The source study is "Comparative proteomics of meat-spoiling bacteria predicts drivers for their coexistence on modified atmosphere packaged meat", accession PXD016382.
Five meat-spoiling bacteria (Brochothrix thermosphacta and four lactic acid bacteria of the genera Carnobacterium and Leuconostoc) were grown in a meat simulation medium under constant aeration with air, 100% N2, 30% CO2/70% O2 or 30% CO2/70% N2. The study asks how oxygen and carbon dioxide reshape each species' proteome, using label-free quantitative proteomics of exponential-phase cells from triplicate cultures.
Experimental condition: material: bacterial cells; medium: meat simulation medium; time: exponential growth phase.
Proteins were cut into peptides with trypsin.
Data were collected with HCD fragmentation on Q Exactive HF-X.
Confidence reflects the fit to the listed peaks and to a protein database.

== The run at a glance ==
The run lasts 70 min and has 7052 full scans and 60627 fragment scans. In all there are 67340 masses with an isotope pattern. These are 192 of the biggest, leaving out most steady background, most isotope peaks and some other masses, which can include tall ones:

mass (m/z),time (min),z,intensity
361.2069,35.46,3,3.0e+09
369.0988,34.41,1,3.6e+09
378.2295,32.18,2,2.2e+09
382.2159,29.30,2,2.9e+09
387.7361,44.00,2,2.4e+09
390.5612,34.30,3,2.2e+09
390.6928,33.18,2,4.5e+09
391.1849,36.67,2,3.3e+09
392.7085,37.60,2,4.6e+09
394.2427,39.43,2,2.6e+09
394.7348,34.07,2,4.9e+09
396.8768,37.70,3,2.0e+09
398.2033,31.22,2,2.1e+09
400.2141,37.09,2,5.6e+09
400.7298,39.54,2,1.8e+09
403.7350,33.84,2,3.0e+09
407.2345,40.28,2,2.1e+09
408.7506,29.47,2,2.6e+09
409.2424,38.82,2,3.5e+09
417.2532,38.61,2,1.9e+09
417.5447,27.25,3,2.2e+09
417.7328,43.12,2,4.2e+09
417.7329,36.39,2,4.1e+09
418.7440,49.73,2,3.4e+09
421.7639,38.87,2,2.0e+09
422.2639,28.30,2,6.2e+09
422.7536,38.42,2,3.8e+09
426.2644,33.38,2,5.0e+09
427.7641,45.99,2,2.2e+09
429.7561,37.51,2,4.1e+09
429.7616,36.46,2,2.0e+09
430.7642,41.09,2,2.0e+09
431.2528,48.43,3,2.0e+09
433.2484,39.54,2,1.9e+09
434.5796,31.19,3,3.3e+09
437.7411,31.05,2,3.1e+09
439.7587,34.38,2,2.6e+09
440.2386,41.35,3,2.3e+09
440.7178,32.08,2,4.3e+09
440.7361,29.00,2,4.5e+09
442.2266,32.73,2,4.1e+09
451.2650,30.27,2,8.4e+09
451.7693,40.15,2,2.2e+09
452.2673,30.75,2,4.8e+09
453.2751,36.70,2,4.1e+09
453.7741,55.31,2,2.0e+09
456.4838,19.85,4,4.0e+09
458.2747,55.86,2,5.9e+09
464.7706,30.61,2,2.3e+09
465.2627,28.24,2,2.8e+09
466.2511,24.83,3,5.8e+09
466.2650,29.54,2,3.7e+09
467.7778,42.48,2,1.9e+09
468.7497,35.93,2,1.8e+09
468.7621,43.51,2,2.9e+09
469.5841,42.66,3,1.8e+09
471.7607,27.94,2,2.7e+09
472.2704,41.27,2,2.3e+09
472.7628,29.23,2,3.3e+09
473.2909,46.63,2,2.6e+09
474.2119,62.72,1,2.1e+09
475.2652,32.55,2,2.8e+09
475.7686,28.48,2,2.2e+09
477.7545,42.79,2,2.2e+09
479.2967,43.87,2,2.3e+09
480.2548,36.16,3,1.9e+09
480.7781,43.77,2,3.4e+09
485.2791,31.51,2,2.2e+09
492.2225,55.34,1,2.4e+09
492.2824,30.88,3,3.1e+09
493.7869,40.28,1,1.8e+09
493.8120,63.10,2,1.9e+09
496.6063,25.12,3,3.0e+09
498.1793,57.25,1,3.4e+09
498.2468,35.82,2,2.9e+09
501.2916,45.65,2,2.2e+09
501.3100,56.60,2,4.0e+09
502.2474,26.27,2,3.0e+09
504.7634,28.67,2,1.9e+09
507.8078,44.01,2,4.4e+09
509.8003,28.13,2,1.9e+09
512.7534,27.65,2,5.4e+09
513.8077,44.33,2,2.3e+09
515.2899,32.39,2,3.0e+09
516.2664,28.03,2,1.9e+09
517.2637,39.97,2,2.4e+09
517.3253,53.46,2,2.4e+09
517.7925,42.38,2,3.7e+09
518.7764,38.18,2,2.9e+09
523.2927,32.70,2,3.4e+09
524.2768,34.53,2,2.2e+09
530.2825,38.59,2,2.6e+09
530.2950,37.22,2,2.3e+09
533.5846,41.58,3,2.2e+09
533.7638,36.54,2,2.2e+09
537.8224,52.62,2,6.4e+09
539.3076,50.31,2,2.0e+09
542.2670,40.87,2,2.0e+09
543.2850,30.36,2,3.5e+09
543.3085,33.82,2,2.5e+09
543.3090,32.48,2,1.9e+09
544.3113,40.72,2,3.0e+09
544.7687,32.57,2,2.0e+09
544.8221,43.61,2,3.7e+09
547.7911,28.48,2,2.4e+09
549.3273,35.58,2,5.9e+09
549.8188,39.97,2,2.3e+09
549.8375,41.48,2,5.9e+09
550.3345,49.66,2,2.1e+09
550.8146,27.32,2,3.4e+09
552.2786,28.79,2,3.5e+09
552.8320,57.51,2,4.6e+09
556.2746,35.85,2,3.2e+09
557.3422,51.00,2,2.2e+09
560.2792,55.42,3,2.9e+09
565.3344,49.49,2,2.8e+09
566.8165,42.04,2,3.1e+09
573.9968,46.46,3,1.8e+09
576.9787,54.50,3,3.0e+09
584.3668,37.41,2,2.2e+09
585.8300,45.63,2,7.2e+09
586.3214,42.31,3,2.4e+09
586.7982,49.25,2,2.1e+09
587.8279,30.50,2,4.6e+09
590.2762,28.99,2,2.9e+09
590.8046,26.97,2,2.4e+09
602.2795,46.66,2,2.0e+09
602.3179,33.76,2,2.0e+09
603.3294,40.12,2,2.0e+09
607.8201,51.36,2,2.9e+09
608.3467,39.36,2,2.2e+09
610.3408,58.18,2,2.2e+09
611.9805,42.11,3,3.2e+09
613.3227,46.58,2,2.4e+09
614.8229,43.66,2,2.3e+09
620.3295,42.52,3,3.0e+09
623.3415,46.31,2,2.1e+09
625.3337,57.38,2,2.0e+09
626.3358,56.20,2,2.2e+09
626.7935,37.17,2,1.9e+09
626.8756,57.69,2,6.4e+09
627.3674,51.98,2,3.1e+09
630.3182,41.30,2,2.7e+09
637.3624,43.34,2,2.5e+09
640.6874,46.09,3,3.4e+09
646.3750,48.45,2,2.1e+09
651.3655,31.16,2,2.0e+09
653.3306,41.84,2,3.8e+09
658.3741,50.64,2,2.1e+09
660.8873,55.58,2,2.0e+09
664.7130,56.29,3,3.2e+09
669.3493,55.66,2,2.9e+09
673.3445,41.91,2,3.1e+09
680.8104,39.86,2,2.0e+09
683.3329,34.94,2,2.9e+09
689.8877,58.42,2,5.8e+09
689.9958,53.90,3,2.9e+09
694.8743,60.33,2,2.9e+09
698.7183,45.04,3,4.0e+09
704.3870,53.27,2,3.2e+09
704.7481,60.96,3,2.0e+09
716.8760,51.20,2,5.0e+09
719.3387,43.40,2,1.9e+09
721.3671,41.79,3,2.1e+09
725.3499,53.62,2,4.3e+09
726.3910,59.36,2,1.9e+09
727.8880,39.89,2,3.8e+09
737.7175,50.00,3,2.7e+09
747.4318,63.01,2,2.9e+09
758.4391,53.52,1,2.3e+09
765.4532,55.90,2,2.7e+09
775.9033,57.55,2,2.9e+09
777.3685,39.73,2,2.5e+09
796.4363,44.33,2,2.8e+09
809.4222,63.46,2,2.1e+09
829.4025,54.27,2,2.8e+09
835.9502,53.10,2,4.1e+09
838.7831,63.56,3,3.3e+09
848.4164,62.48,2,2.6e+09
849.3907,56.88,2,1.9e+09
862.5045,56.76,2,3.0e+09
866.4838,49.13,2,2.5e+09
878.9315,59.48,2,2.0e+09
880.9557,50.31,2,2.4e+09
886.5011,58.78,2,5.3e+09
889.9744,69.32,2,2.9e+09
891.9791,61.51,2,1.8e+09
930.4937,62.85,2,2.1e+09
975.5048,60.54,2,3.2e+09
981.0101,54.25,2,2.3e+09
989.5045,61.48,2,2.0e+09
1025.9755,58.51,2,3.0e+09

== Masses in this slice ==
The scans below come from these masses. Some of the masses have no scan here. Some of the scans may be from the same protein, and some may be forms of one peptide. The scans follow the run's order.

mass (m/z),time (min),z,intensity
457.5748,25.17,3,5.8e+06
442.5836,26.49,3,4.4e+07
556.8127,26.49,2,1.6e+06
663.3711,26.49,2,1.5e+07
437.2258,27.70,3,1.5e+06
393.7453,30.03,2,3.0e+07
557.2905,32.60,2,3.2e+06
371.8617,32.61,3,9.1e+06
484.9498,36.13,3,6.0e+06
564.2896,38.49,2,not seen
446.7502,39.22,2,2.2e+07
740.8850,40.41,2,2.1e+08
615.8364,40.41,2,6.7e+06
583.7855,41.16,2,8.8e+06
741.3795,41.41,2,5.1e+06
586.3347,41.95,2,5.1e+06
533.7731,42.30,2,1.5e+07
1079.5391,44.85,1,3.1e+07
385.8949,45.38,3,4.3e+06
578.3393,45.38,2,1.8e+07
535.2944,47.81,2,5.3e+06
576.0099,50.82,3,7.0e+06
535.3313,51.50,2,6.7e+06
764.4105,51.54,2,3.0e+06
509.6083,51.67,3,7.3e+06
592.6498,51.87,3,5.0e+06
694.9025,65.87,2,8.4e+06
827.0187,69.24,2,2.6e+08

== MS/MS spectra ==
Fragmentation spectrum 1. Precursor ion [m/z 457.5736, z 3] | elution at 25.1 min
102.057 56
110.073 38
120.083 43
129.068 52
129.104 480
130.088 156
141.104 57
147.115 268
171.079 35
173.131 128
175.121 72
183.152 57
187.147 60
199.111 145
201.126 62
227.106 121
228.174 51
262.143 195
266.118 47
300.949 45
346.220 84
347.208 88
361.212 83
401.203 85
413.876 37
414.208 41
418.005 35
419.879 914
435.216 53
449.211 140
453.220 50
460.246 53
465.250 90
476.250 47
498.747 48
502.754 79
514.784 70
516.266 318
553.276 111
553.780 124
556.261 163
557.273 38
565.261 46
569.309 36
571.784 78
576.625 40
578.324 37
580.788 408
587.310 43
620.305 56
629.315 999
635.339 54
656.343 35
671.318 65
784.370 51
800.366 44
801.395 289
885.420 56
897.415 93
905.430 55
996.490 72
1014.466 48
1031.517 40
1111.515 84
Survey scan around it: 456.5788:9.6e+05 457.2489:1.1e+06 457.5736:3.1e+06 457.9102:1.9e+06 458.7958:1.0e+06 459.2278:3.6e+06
Match: IPESSRNPEVDK 0.99
Source protein: Ribosome biogenesis GTPase A (ylqF, A0AB35G0K2)
Marked peaks: immonium E 102.057, y1-H2O 129.104, y1-NH3 130.088, y1 147.115, a2 183.152, y2 262.143, y3 361.212, y11 3+ 419.879, y9 2+ 516.266, internal PESSR 557.273, y10-H2O 2+ 571.784, y10 2+ 580.788, y5 587.310, y11-H2O 2+ 620.305, y11 2+ 629.315, internal PESSRN 671.318, y9 1031.517

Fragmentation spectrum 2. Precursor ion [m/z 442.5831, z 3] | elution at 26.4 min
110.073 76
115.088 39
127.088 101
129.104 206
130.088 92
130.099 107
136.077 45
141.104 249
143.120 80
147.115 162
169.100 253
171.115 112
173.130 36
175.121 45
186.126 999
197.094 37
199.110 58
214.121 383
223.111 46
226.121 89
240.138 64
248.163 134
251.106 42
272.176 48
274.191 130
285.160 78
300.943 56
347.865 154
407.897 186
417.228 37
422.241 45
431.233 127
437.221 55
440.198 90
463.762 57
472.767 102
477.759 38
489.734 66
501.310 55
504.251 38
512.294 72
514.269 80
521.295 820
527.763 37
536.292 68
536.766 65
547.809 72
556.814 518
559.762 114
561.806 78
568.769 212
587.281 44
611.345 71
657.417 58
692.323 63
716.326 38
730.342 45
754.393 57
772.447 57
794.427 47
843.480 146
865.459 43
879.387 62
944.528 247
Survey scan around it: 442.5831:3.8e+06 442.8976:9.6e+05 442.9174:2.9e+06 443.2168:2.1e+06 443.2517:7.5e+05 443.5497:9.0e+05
Match: NVAPTADRPGVTK 0.99
Source protein: Ribosome biogenesis GTPase A (ylqF, A0AB35G0K2)
Marked peaks: y1-H2O 129.104, y1-NH3 130.088, internal AP-CO 141.104, internal VA-CO 143.120, y1 147.115, internal AP 169.100, internal VA 171.115, a2 186.126, b2-NH3 197.094, internal PT 199.110, b2 214.121, y2 248.163, b3 285.160, y10 3+ 347.865, y8 2+ 422.241, y9-H2O 2+ 463.762, y9 2+ 472.767, y5 501.310, y10-H2O 2+ 512.294, y10 2+ 521.295, b6-H2O 536.292, y11-H2O 2+ 547.809, y11 2+ 556.814, y6 657.417, y7 772.447, y8 843.480, y9 944.528

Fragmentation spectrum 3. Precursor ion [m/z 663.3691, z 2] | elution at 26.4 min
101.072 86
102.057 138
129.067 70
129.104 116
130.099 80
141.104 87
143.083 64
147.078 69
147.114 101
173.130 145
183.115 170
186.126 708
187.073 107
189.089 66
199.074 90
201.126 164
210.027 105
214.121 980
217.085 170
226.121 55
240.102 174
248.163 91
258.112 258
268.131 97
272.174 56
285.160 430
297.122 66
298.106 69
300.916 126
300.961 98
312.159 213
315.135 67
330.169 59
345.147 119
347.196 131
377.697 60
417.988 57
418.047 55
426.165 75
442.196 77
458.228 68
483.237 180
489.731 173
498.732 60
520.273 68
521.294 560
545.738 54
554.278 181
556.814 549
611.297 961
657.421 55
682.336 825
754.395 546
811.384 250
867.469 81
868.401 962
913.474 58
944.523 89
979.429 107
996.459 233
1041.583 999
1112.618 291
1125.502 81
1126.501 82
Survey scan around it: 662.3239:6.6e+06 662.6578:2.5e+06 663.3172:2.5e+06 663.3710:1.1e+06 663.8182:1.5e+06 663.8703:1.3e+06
The same neutral mass as scan 2, at another charge and at about the same time. The peaks in common include scan 2's b2, b3, y1, y2, y9, y10 2+ and y11 2+.
Match: NVAPTADRPGVTK 0.90
Source protein: Ribosome biogenesis GTPase A (ylqF, A0AB35G0K2)
Marked peaks: y1-H2O 129.104, y1 147.114, a2 186.126, b2 214.121, y2 248.163, b3-NH3 268.131, b3 285.160, y10 2+ 521.294, y11 2+ 556.814, y9 944.523, y10 1041.583, y11 1112.618

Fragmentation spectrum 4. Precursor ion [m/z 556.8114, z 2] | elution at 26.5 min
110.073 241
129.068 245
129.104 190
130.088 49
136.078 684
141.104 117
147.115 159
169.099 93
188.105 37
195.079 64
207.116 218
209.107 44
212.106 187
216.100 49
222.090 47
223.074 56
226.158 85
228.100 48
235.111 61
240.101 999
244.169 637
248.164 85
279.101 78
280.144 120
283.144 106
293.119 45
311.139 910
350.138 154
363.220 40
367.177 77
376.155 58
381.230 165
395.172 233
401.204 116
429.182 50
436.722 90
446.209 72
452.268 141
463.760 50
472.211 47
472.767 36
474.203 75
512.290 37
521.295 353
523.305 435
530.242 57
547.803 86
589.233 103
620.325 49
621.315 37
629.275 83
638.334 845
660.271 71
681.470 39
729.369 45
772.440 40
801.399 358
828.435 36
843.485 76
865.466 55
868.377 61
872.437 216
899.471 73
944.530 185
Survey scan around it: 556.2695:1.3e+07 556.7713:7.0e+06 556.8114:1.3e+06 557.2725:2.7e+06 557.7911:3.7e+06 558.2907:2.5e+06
Relative to scan 3, this peptide measures about 213.12 Da lighter. The two peak together, so the shorter may have broken off the longer in the ion source. The peaks in common include scan 3's y1, y2, y9 and y10 2+.
Match: APTADRPGVTK 0.60
Source protein: Ribosome biogenesis GTPase A (ylqF, A0AB35G0K2), if the peptide is right
Marked peaks: y1-H2O 129.104, y1-NH3 130.088, a2 141.104, y1 147.115, b2 169.099, y2 248.164, y9-H2O 2+ 463.760, y9 2+ 472.767, y10-H2O 2+ 512.290, y10 2+ 521.295, prec-H2O 2+ 547.803, y7 772.440, y8 843.485, b9 865.466, y9 944.530

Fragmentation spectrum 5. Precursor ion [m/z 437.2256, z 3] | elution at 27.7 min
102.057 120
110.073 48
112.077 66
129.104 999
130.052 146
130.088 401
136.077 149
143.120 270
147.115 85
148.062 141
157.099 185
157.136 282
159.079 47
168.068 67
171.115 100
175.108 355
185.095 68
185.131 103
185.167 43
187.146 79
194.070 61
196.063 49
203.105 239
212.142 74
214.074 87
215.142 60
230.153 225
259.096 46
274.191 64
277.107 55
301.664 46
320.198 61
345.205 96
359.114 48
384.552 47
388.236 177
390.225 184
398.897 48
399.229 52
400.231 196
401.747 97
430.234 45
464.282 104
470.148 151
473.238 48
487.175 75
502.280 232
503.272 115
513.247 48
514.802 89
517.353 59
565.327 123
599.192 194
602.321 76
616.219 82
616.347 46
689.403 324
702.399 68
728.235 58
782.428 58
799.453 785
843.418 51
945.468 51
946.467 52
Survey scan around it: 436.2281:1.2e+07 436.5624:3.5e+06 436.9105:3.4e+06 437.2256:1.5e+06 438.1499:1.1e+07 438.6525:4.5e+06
Match: KSDVYNPDGSVK as its M+1 isotope 0.30
Source protein: Integrase/recombinase plasmid associated, putative (C122C_0165, A0ABP2B524), if the peptide is right
Marked peaks: y1-NH3 130.088, immonium Y 136.077, y1 147.115, y6 2+ 301.664, b4 430.234, y6 602.321

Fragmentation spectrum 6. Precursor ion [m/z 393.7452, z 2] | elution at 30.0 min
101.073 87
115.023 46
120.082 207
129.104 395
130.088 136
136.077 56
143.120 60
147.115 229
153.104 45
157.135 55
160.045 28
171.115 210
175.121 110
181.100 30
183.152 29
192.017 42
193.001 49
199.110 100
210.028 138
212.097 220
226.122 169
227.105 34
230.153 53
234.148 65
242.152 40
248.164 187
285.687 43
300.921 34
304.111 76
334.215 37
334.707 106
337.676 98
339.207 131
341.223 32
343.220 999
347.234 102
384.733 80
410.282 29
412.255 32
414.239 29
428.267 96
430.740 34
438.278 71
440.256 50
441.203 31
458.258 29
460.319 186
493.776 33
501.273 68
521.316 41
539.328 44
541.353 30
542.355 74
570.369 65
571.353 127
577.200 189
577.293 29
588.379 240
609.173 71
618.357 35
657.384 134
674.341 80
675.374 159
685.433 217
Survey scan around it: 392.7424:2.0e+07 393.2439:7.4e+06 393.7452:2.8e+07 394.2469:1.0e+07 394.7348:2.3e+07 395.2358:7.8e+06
Match: TPQLVTK 0.99
Source protein: Ribosome biogenesis GTPase A (ylqF, A0AB35G0K2)
Marked peaks: immonium Q 101.073, y1-H2O 129.104, y1-NH3 130.088, y1 147.115, a2 171.115, b2-H2O 181.100, b2 199.110, internal PQ 226.122, y2-H2O 230.153, internal QL 242.152, y2 248.164, y5-H2O 2+ 285.687, y6-H2O 2+ 334.215, y6-NH3 2+ 334.707, internal PQL 339.207, internal QLV 341.223, y6 2+ 343.220, y3 347.234, internal PQLV 438.278, b4 440.256, y4 460.319, b5-H2O 521.316, b5 539.328, y5-H2O 570.369, y5-NH3 571.353, y5 588.379, y6 685.433

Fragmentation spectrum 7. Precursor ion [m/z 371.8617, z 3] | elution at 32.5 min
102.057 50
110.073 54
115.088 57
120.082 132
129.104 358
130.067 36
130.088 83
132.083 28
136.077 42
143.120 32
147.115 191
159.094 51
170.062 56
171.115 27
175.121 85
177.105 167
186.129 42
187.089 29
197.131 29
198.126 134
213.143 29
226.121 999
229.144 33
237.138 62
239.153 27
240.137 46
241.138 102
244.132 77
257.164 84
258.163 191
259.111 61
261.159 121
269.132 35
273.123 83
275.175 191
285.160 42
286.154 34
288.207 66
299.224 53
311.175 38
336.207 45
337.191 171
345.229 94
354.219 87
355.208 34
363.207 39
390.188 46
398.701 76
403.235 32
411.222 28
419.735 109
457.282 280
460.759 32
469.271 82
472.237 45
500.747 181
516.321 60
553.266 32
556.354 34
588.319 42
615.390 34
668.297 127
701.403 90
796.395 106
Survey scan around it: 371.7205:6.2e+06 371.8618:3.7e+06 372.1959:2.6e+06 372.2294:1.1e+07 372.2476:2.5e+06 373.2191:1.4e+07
Match: LGFKDNYEK 0.99
Source protein: Ribosome biogenesis GTPase A (ylqF, A0AB35G0K2)
Marked peaks: immonium E 102.057, immonium F 120.082, y1-H2O 129.104, y1-NH3 130.088, immonium Y 136.077, a2 143.120, y1 147.115, b2 171.115, y6-NH3 2+ 390.188, y6 2+ 398.701, y7 2+ 472.237, y8 2+ 500.747, y4 553.266, y5 668.297, y6 796.395

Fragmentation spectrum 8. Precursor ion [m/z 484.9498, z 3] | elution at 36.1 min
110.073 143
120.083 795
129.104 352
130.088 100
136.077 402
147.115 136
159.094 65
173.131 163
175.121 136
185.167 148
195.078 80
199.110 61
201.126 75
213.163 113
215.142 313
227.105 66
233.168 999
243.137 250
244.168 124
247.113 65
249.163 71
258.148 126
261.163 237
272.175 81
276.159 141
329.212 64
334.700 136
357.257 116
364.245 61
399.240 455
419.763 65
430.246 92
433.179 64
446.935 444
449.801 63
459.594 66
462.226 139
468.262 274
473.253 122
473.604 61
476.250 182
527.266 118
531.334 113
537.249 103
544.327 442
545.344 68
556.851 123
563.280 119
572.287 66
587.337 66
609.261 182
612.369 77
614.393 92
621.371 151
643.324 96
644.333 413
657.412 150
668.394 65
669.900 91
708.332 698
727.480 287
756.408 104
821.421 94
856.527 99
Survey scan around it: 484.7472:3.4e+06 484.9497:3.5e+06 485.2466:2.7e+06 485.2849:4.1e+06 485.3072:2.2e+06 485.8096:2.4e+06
Match: NPEVDKLIGSKPR 0.90
Source protein: Ribosome biogenesis GTPase A (ylqF, A0AB35G0K2)
Marked peaks: y1 175.121, b2-NH3 195.078, y2 272.175, y6 2+ 329.212, y12 3+ 446.935, y8 2+ 449.801, y5 544.327, y10 2+ 556.851, y11-H2O 2+ 612.369, y11 2+ 621.371, y6 657.412, y12 2+ 669.900
Another precursor seems to contribute: FIVM(ox)ADEK, charge 2, m/z 484.75; its peaks: y1 147.115, b2 261.163, y2 276.159, y4 462.226, y5 609.261, y6 708.332, y7 821.421

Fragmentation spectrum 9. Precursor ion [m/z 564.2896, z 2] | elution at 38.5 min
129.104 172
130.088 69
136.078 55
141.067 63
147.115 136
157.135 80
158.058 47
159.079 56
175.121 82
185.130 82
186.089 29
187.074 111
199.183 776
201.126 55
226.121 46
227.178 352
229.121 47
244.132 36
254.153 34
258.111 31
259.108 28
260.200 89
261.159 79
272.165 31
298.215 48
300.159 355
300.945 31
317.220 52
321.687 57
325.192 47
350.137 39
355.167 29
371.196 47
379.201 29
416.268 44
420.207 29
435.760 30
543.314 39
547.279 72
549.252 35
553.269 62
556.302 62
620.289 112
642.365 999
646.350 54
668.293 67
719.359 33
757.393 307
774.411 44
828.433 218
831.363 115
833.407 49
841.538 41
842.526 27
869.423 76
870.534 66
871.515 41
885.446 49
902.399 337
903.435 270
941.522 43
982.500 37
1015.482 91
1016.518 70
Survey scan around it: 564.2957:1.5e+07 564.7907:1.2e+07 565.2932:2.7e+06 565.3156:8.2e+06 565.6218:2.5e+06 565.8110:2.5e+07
Match: ADLADPEQIR 0.90
Source protein: Ribosome biogenesis GTPase A (ylqF, A0AB35G0K2)
Marked peaks: a2 159.079, y1 175.121, b2 187.074, a3 272.165, b3 300.159, y5 2+ 321.687, internal PEQ 355.167, b4 371.196, y6 2+ 379.201, y3 416.268, y5 642.365, y6 757.393, y7 828.433, y8 941.522

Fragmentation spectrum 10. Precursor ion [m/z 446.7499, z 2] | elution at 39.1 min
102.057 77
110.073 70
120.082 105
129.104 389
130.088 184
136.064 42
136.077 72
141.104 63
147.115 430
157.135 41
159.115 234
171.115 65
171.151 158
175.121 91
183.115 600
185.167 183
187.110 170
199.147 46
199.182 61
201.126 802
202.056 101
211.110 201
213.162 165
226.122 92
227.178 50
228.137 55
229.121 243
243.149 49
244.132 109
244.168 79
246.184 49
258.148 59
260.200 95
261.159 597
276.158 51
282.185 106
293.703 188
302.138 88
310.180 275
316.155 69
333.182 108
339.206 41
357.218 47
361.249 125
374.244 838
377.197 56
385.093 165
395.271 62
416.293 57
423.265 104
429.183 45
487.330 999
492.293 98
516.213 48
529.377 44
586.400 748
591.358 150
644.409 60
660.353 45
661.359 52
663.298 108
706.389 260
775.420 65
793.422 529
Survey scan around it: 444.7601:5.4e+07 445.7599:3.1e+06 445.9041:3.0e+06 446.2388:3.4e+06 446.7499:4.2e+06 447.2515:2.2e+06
Match: VSDVMTLK 0.99
Source protein: Integrase/recombinase plasmid associated, putative (C122C_0165, A0ABP2B524)
Marked peaks: y1-H2O 129.104, y1-NH3 130.088, y1 147.115, a2 159.115, b2 187.110, y2 260.200, b3 302.138, y3 361.249, y4 492.293, y5 591.358, y6 706.389, y7 793.422

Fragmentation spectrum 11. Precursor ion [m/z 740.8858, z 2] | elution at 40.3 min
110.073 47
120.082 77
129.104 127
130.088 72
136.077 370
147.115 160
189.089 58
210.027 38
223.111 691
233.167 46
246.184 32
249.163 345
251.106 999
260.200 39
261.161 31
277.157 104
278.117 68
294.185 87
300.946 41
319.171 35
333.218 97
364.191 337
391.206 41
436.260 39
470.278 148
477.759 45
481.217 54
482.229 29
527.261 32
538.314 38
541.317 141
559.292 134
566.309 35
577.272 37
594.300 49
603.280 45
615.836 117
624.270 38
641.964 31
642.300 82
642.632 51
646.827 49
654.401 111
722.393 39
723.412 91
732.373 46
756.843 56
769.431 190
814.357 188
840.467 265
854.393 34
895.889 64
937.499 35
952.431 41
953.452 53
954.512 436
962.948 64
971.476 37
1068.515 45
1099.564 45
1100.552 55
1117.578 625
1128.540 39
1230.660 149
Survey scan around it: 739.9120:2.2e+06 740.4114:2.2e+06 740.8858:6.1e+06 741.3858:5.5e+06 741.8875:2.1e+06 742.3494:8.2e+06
Match: SYIYNADIAHSVK 0.99
Source protein: Class I SAM-dependent methyltransferase (KII88_06175, A0AB35G0I6)
Marked peaks: immonium H 110.073, y1-H2O 129.104, y1-NH3 130.088, immonium Y 136.077, y1 147.115, a2 223.111, y2 246.184, internal YI-CO 249.163, b2 251.106, internal YI 277.157, internal YN 278.117, y3 333.218, b3 364.191, internal IYN 391.206, y4 470.278, y9 2+ 477.759, b4 527.261, y5 541.317, y10 2+ 559.292, y11 2+ 615.836, b5-NH3 624.270, y6 654.401, prec-NH3 2+ 732.373, y7 769.431, y8 840.467, y9 954.512, y10-H2O 1099.564, y10-NH3 1100.552, y10 1117.578, y11 1230.660

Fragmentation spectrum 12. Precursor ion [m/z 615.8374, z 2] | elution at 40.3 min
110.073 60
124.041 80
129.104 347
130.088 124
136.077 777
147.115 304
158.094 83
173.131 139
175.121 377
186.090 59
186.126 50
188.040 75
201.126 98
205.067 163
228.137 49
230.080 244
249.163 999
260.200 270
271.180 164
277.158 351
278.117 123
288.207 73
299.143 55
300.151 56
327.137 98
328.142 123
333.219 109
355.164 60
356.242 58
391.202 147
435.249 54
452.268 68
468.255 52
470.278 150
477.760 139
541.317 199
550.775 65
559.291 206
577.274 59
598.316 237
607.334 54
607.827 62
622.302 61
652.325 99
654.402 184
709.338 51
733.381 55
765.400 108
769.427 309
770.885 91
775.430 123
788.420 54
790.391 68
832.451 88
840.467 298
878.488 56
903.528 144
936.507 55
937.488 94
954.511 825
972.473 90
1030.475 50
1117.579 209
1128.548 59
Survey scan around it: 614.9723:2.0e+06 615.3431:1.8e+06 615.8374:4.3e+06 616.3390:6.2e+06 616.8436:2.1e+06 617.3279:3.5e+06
Relative to scan 11, the neutral mass is about 250.10 Da lighter. The two peak together, so the shorter may have broken off the longer in the ion source. Shared peaks include scan 11's y5, y6, y7, y8, y9, y9 2+, y10 and y10 2+. Moved by the same mass: that scan's b4 to 277.158 (b2 here).
Match: IYNADIAHSVK 0.99
Source protein: Class I SAM-dependent methyltransferase (KII88_06175, A0AB35G0I6)
Marked peaks: immonium H 110.073, y1-H2O 129.104, y1-NH3 130.088, immonium Y 136.077, y1 147.115, internal NA-CO 158.094, internal NA 186.090, a2 249.163, b2 277.158, internal YN 278.117, y3 333.219, b3 391.202, y4-H2O 452.268, y4 470.278, y9 2+ 477.760, y5 541.317, y10-NH3 2+ 550.775, y10 2+ 559.291, b5 577.274, y6 654.402, y7 769.427, y8 840.467, y9-H2O 936.507, y9-NH3 937.488, y9 954.511, y10 1117.579

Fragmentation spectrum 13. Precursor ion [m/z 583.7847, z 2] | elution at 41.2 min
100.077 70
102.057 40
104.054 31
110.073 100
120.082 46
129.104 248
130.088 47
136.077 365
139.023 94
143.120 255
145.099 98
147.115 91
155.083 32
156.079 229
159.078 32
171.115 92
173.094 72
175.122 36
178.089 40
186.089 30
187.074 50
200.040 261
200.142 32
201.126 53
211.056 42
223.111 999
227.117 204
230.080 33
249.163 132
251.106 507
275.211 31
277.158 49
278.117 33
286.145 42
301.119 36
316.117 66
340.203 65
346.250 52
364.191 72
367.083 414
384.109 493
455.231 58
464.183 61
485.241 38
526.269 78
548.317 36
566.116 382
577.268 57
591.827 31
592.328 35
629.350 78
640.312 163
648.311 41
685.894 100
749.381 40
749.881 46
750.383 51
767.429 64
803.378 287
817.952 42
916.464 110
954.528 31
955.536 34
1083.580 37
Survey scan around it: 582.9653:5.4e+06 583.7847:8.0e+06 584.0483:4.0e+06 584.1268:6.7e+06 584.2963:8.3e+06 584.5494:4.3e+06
Relative to scan 11, the neutral mass is about 314.20 Da lighter. Shared peaks include scan 11's b2 and b3. Shifted by that mass: scan 11's y4 to 156.079 (y1 here), y5 to 227.117 (y2 here), y6 to 340.203 (y3 here), y7 to 455.231 (y4 here), y8 to 526.269 (y5 here).
Match: SYIYNADIAH 0.99
Source protein: Class I SAM-dependent methyltransferase (KII88_06175, A0AB35G0I6)
Marked peaks: immonium H 110.073, immonium Y 136.077, y1 156.079, internal AD-CO 159.078, internal NA 186.089, internal AD 187.074, a2 223.111, y2 227.117, internal YI-CO 249.163, b2 251.106, internal YI 277.158, internal YN 278.117, internal NAD 301.119, y3 340.203, b3 364.191, y4 455.231, internal YNAD 464.183, y5 526.269, y6 640.312, y7 803.378, y8 916.464

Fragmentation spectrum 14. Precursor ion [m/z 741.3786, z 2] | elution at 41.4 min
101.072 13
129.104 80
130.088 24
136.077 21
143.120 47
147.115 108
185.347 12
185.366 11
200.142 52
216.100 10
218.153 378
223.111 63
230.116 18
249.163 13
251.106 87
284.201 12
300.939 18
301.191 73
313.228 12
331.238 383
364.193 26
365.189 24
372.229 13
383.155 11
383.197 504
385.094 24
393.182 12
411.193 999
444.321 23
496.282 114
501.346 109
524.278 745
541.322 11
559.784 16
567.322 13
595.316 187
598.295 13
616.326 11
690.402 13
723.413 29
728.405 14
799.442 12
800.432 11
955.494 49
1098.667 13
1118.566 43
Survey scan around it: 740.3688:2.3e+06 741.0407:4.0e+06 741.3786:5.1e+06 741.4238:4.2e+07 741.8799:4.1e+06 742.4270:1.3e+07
Match: SYIYN(deam)ADIAHSVK 0.40
Source protein: Class I SAM-dependent methyltransferase (KII88_06175, A0AB35G0I6), if the peptide is right
Marked peaks: y1-H2O 129.104, y1-NH3 130.088, immonium Y 136.077, y1 147.115, a2 223.111, b2 251.106, b3 364.193, y5 541.322, y10 2+ 559.784, y11 2+ 616.326, y9 955.494, y10 1118.566

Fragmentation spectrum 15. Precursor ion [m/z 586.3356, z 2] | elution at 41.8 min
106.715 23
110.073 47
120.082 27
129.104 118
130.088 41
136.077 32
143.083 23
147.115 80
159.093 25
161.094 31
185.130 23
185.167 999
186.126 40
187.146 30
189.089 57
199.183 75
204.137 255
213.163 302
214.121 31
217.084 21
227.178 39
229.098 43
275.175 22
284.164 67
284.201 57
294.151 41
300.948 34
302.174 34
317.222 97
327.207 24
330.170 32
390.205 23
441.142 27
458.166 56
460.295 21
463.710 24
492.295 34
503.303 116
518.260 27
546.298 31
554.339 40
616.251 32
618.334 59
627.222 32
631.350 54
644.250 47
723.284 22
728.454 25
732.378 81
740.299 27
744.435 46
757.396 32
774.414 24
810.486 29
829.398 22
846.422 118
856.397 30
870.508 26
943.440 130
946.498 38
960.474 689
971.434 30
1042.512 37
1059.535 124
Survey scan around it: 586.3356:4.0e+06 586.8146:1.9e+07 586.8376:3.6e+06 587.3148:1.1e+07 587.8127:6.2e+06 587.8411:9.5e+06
Match: STLLNHLVM(ox)K 0.90
Source protein: Ribosome biogenesis GTPase A (ylqF, A0AB35G0K2)
Marked peaks: immonium H 110.073, y1-H2O 129.104, y1-NH3 130.088, y1 147.115, a2 161.094, b2 189.089, b3-H2O 284.164, y2 294.151, b3 302.174, y8-CH4SO 2+ 460.295, y8 2+ 492.295, prec-CH4SO 2+ 554.339

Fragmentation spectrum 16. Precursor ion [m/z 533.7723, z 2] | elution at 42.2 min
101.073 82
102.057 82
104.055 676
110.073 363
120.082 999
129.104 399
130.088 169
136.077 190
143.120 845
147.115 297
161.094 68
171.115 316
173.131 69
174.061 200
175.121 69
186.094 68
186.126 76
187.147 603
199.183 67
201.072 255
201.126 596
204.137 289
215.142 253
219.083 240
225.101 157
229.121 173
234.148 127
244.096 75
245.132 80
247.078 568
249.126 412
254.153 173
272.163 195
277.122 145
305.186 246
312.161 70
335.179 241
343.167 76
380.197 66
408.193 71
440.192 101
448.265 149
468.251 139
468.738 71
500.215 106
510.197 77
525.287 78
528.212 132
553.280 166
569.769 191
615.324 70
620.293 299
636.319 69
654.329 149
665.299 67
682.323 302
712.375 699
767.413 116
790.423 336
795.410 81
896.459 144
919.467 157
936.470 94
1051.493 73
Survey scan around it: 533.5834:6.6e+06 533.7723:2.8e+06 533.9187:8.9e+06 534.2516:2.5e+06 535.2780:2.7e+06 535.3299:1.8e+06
Match: FEDQVIGMK 0.95
Source protein: Ribosome biogenesis GTPase A (ylqF, A0AB35G0K2)
Marked peaks: immonium Q 101.073, immonium E 102.057, immonium M 104.055, immonium F 120.082, y1-H2O 129.104, y1-NH3 130.088, y1 147.115, a2 249.126, b2 277.122, y3 335.179, internal DQV 343.167, y4 448.265, y7 790.423, y8 919.467
Another precursor seems to contribute: MDITSDSHPFYTGK, charge 3, m/z 533.58; its peaks: y2 204.137, b2 247.078, y3 305.186, y4 468.251, y5 615.324, y6 712.375, y8 936.470, y9 1051.493

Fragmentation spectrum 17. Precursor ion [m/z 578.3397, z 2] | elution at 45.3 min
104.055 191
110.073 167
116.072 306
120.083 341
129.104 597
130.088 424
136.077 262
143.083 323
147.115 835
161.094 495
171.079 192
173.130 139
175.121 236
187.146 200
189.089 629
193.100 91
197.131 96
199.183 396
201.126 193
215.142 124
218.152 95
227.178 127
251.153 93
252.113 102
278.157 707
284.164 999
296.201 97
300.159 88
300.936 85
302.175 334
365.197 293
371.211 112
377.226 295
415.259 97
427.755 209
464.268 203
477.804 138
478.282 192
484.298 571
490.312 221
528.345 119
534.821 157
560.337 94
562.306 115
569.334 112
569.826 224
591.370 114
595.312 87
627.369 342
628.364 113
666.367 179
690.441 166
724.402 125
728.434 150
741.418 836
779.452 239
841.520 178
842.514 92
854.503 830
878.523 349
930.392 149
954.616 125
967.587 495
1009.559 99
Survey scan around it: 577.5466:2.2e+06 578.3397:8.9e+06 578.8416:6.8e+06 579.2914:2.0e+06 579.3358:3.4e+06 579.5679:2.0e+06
Against scan 15, the neutral mass is about 15.99 Da lighter. Shared peaks include scan 15's b2, b3 and y1. Moved by the same mass, divided by the ion's charge: scan 15's y2 to 278.157, y8 2+ to 484.298.
Match: STLLNHLVMK 0.99
Source protein: Ribosome biogenesis GTPase A (ylqF, A0AB35G0K2)
Marked peaks: immonium M 104.055, immonium H 110.073, y1-H2O 129.104, y1-NH3 130.088, y1 147.115, a2 161.094, b2-H2O 171.079, internal TL-CO 187.146, b2 189.089, internal TL-H2O 197.131, internal LL-CO 199.183, internal TL 215.142, internal LL 227.178, internal HL 251.153, internal NH 252.113, y2 278.157, b3-H2O 284.164, b3 302.175, internal LNH 365.197, y6 2+ 371.211, y3 377.226, b4 415.259, y7 2+ 427.755, internal NHLV 464.268, internal LLNH 478.282, y8 2+ 484.298, y4 490.312, y9 2+ 534.821, prec-H2O 2+ 569.334, prec-NH3 2+ 569.826, y5 627.369, b6 666.367, y6 741.418, b7 779.452, y7 854.503, b8 878.523, y8 967.587, b9 1009.559

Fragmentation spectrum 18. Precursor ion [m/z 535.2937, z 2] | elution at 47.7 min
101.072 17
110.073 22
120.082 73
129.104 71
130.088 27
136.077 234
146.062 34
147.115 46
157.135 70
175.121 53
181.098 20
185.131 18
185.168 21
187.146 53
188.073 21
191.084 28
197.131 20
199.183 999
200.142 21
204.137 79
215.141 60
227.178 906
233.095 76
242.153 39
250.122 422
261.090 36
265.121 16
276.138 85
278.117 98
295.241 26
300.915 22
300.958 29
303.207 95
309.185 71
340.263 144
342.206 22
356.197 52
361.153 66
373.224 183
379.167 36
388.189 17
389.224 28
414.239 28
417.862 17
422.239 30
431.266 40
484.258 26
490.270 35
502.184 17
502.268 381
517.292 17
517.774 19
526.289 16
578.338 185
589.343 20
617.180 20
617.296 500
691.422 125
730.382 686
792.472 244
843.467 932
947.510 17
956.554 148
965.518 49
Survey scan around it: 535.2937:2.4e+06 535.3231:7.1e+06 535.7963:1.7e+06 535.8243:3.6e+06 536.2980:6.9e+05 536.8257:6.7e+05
Match: NYTIFQVGK 0.99
Source protein: Integrase/recombinase plasmid associated, putative (C122C_0165, A0ABP2B524)
Marked peaks: immonium Q 101.072, immonium F 120.082, y1-H2O 129.104, y1-NH3 130.088, immonium Y 136.077, y1 147.115, y2 204.137, a2 250.122, b2-NH3 261.090, b2 278.117, y3 303.207, b3-H2O 361.153, b3 379.167, internal IFQ 389.224, y4-NH3 414.239, y4 431.266, internal TIFQ 490.270, prec-H2O 2+ 526.289, y5 578.338, y6 691.422, y7 792.472
Another precursor seems to contribute: ILILDEPTR, charge 2, m/z 535.32; its peaks: y1 175.121, b2 227.178, b3 340.263, y3 373.224, y4 502.268, y5 617.296, y6 730.382, y7 843.467, y8 956.554

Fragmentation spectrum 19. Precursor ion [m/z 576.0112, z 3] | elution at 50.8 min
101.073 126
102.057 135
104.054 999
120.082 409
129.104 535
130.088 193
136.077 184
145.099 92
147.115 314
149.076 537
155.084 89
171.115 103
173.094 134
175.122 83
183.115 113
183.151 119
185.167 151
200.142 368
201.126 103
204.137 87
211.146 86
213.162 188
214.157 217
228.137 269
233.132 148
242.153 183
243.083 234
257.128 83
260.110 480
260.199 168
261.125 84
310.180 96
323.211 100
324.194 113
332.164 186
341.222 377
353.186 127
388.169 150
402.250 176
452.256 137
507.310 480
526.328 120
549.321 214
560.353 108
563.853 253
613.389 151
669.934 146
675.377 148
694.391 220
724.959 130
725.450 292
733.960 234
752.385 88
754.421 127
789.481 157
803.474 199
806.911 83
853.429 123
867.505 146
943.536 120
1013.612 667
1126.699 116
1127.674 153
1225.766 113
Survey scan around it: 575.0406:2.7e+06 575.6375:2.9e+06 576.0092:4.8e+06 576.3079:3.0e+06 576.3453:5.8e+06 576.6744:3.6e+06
Match: MQQIVLPIKDSNVLK 0.99
Source protein: Integrase/recombinase plasmid associated, putative (C122C_0165, A0ABP2B524)
Marked peaks: immonium Q 101.073, immonium M 104.054, y1-H2O 129.104, y1-NH3 130.088, y1 147.115, internal LP-CO 183.151, internal IV-CO 185.167, internal LP 211.146, internal IV 213.162, internal QI-CO 214.157, internal QI 242.153, b2-NH3 243.083, internal QQ 257.128, b2 260.110, y2 260.199, internal QIV 341.222, b3 388.169, y9 2+ 507.310, b9 2+ 526.328, y5 560.353, y10 2+ 563.853, y11 2+ 613.389, y12 2+ 669.934, y6 675.377, y13-H2O 2+ 724.959, y13-NH3 2+ 725.450, y13 2+ 733.960, y14-NH3 2+ 789.481, y7 803.474, y9 1013.612, y10 1126.699, y11 1225.766

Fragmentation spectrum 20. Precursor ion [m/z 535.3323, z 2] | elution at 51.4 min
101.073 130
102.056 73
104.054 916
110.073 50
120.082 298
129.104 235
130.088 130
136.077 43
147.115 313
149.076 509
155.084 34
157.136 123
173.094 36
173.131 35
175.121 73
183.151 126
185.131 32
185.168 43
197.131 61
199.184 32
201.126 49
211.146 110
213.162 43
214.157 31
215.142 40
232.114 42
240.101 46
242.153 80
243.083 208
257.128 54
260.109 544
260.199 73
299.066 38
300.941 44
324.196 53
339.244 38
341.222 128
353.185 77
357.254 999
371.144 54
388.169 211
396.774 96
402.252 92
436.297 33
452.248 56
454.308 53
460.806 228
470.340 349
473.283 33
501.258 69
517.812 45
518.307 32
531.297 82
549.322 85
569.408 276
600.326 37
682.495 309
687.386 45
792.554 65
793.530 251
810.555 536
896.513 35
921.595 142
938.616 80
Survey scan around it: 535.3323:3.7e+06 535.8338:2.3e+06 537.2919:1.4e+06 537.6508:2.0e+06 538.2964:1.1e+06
Against scan 19, this peptide measures about 656.36 Da lighter. Shared peaks include scan 19's b2, b3, y1 and y2. Moved by the same mass: that scan's y9 to 357.254 (y3 here), y10 to 470.340 (y4 here), y11 to 569.408 (y5 here).
Match: MQQIVLPIK 0.99
Source protein: Integrase/recombinase plasmid associated, putative (C122C_0165, A0ABP2B524)
Marked peaks: immonium Q 101.073, immonium M 104.054, y1-H2O 129.104, y1-NH3 130.088, y1 147.115, internal LP-CO 183.151, internal IV-CO 185.168, internal LP 211.146, internal IV 213.162, internal QI-CO 214.157, a2 232.114, internal QI 242.153, b2-NH3 243.083, internal QQ 257.128, b2 260.109, y2 260.199, y3-H2O 339.244, internal QIV 341.222, y3 357.254, b3-NH3 371.144, b3 388.169, internal QIVL 454.308, y4 470.340, b4 501.258, y5 569.408, b5 600.326, y6 682.495, y7-NH3 793.530, y7 810.555, y8-NH3 921.595, y8 938.616

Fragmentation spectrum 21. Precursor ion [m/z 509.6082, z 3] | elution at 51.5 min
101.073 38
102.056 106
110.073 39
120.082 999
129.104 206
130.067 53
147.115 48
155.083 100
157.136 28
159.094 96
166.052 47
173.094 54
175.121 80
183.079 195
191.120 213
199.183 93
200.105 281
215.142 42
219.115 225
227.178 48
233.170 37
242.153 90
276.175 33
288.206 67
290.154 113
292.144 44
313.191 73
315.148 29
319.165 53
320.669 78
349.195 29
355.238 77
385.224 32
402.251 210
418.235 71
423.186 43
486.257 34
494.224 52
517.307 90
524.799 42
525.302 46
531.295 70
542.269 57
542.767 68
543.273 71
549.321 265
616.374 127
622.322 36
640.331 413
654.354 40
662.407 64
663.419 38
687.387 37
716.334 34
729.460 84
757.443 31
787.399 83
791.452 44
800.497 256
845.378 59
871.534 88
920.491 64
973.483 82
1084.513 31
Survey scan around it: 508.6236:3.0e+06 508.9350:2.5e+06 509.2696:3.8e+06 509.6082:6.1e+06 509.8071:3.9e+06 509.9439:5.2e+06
Match: AQIIQWFPGHMAK 0.99
Source protein: Ribosome biogenesis GTPase A (ylqF, A0AB35G0K2)
Marked peaks: immonium Q 101.073, immonium H 110.073, immonium F 120.082, y1-H2O 129.104, y1 147.115, immonium W 159.094, b2-NH3 183.079, b2 200.105, internal PGH 292.144, b3 313.191, y6 2+ 320.669, y3 349.195, internal QII 355.238, internal PGHM 423.186, y4 486.257, internal PGHMA 494.224, y9-NH3 2+ 542.767, y5 543.273, y6 640.331, y7 787.399, y8 973.483, y9-NH3 1084.513
Another precursor seems to contribute: EAEFKEELFNLR, charge 3, m/z 508.93; its peaks: y1 175.121, y2 288.206, y3 402.251, y4 549.321, y5 662.407, y6 791.452, y7 920.491

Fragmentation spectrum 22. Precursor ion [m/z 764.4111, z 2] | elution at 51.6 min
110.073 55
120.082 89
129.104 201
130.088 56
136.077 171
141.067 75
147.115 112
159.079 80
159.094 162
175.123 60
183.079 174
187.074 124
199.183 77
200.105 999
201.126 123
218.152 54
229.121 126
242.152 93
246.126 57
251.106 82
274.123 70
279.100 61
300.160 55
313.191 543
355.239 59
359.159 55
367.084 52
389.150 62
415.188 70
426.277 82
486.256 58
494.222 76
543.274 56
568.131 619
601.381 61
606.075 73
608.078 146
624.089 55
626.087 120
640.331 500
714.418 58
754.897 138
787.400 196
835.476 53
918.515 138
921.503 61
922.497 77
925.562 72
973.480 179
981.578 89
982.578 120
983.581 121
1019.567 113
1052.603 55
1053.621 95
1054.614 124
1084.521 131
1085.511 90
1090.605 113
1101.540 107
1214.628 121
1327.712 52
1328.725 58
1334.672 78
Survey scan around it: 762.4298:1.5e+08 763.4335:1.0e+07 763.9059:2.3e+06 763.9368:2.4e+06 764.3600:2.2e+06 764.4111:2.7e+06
Match: AQIIQWFPGHMAK as its M+1 isotope 0.99
Source protein: Ribosome biogenesis GTPase A (ylqF, A0AB35G0K2)
Marked peaks: immonium H 110.073, immonium F 120.082, y1-H2O 129.104, y1-NH3 130.088, y1 147.115, immonium W 159.094, b2-NH3 183.079, b2 200.105, y2-NH3 201.126, y2 218.152, internal QI 242.152, b3 313.191, internal QII 355.239, b4 426.277, y4 486.256, internal PGHMA 494.222, y5 543.274, y6 640.331, prec-H2O 2+ 754.897, y7 787.400, y8 973.480, y9-NH3 1084.521, y9 1101.540, y10 1214.628, y11 1327.712, y11 isotope 1328.725

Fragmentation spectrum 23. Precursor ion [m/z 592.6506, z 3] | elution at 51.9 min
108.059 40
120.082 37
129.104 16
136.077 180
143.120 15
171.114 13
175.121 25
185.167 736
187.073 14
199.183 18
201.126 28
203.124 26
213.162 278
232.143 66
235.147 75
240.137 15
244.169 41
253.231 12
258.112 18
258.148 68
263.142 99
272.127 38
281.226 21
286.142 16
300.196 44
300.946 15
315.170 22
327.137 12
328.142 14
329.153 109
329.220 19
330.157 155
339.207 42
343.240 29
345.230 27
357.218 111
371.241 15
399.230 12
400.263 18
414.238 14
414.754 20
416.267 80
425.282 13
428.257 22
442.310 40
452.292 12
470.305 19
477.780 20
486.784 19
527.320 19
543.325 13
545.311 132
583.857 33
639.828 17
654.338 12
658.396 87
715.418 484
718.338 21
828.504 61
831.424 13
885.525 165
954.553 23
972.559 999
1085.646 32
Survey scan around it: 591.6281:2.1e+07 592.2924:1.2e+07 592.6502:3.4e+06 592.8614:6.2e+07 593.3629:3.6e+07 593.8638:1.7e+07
Match: VGDLLGINYLGTHTM(ox)R 0.90
Source protein: Integrase/recombinase plasmid associated, putative (C122C_0165, A0ABP2B524)
Marked peaks: a2 129.104, immonium Y 136.077, y1 175.121, b3 272.127, y11 2+ 639.828, y6-CH4SO 654.338, y6 718.338, y7 831.424
Another precursor seems to contribute: VISGLGLEAIGR, charge 2, m/z 592.86; its peaks: b2 213.162, y2 232.143, b3 300.196, y3 345.230, b4 357.218, y4 416.267, b5 470.305, y5 545.311, y6 658.396, y7 715.418, y8 828.504, y9 885.525, y10 972.559, y11 1085.646

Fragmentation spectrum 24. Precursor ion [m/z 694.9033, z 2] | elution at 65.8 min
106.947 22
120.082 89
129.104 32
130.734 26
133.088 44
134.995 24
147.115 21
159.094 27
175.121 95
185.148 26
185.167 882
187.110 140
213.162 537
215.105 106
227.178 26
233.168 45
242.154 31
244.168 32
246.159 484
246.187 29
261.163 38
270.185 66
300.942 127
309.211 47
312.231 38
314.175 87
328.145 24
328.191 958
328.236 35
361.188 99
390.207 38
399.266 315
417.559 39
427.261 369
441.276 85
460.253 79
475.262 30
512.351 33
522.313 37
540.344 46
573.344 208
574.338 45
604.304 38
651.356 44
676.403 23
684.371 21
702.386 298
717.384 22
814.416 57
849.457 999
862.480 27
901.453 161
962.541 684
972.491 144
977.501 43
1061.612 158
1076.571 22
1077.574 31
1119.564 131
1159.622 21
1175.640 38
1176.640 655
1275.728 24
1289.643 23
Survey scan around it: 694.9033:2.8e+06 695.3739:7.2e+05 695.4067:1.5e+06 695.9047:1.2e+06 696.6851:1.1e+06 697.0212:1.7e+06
Match: LVDVIFELVDAR 0.99
Source protein: Ribosome biogenesis GTPase A (ylqF, A0AB35G0K2)
Marked peaks: immonium F 120.082, y1 175.121, a2 185.167, internal VD-CO 187.110, b2 213.162, internal VD 215.105, internal IF-CO 233.168, y2 246.159, internal IF 261.163, internal VDV 314.175, b3 328.191, y3 361.188, internal IFE 390.207, a4 399.266, b4 427.261, y4 460.253, internal DVIF 475.262, a5 512.351, b5 540.344, y5 573.344, y6-H2O 684.371, y6 702.386, y7 849.457, y8 962.541, y9 1061.612, y10-NH3 1159.622, y10 1176.640

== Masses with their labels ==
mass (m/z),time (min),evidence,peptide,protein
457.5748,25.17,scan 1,IPESSRNPEVDK,ylqF
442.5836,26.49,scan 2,NVAPTADRPGVTK,ylqF
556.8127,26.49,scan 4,APTADRPGVTK (uncertain),"ylqF, if the peptide is right"
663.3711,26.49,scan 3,NVAPTADRPGVTK,ylqF
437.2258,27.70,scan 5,KSDVYNPDGSVK as its M+1 isotope (only a guess),"Integrase/recombinase plasmid associated, putative (A0ABP2B524), if the peptide is right"
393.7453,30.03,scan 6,TPQLVTK,ylqF
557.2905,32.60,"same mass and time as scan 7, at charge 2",LGFKDNYEK,ylqF
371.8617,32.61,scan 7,LGFKDNYEK,ylqF
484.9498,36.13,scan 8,NPEVDKLIGSKPR,ylqF
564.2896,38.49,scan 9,ADLADPEQIR,ylqF
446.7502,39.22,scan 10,VSDVMTLK,"Integrase/recombinase plasmid associated, putative (A0ABP2B524)"
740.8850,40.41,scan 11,SYIYNADIAHSVK,Class I SAM-dependent methyltransferase (A0AB35G0I6)
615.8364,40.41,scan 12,IYNADIAHSVK,Class I SAM-dependent methyltransferase (A0AB35G0I6)
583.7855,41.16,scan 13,SYIYNADIAH,Class I SAM-dependent methyltransferase (A0AB35G0I6)
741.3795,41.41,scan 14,SYIYN(deam)ADIAHSVK (only a guess),"Class I SAM-dependent methyltransferase (A0AB35G0I6), if the peptide is right"
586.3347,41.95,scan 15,STLLNHLVM(ox)K,ylqF
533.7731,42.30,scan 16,FEDQVIGMK,ylqF
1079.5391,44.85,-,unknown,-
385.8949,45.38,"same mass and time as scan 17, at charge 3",STLLNHLVMK,ylqF
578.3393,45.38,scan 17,STLLNHLVMK,ylqF
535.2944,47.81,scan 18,NYTIFQVGK,"Integrase/recombinase plasmid associated, putative (A0ABP2B524)"
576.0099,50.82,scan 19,MQQIVLPIKDSNVLK,"Integrase/recombinase plasmid associated, putative (A0ABP2B524)"
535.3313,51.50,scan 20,MQQIVLPIK,"Integrase/recombinase plasmid associated, putative (A0ABP2B524)"
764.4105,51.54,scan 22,AQIIQWFPGHMAK as its M+1 isotope,ylqF
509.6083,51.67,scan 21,AQIIQWFPGHMAK,ylqF
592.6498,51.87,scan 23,VGDLLGINYLGTHTM(ox)R,"Integrase/recombinase plasmid associated, putative (A0ABP2B524)"
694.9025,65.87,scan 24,LVDVIFELVDAR,ylqF
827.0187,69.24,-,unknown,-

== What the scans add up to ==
- Scans 1, 2, 3, 6, 7, 8, 9, 15, 16, 17, 21, 22 and 24: 10 peptides of Ribosome biogenesis GTPase A (ylqF, A0AB35G0K2). These scans cover residues 2-14, 25-55, 62-71, 94-100, 136-158, 182-190 and 249-257 of its 284 residues. Scan 4 may belong here too.
- Scans 10, 18, 19, 20 and 23: 5 peptides of Integrase/recombinase plasmid associated, putative (C122C_0165, A0ABP2B524). These scans cover residues 1-15, 31-39, 45-52 and 129-144 of its 195 residues. Scan 5 may belong here too.
- Scans 11, 12 and 13: 3 peptides of Class I SAM-dependent methyltransferase (KII88_06175, A0AB35G0I6). These scans cover residues 386-398 of its 398 residues. Scan 14 may belong here too.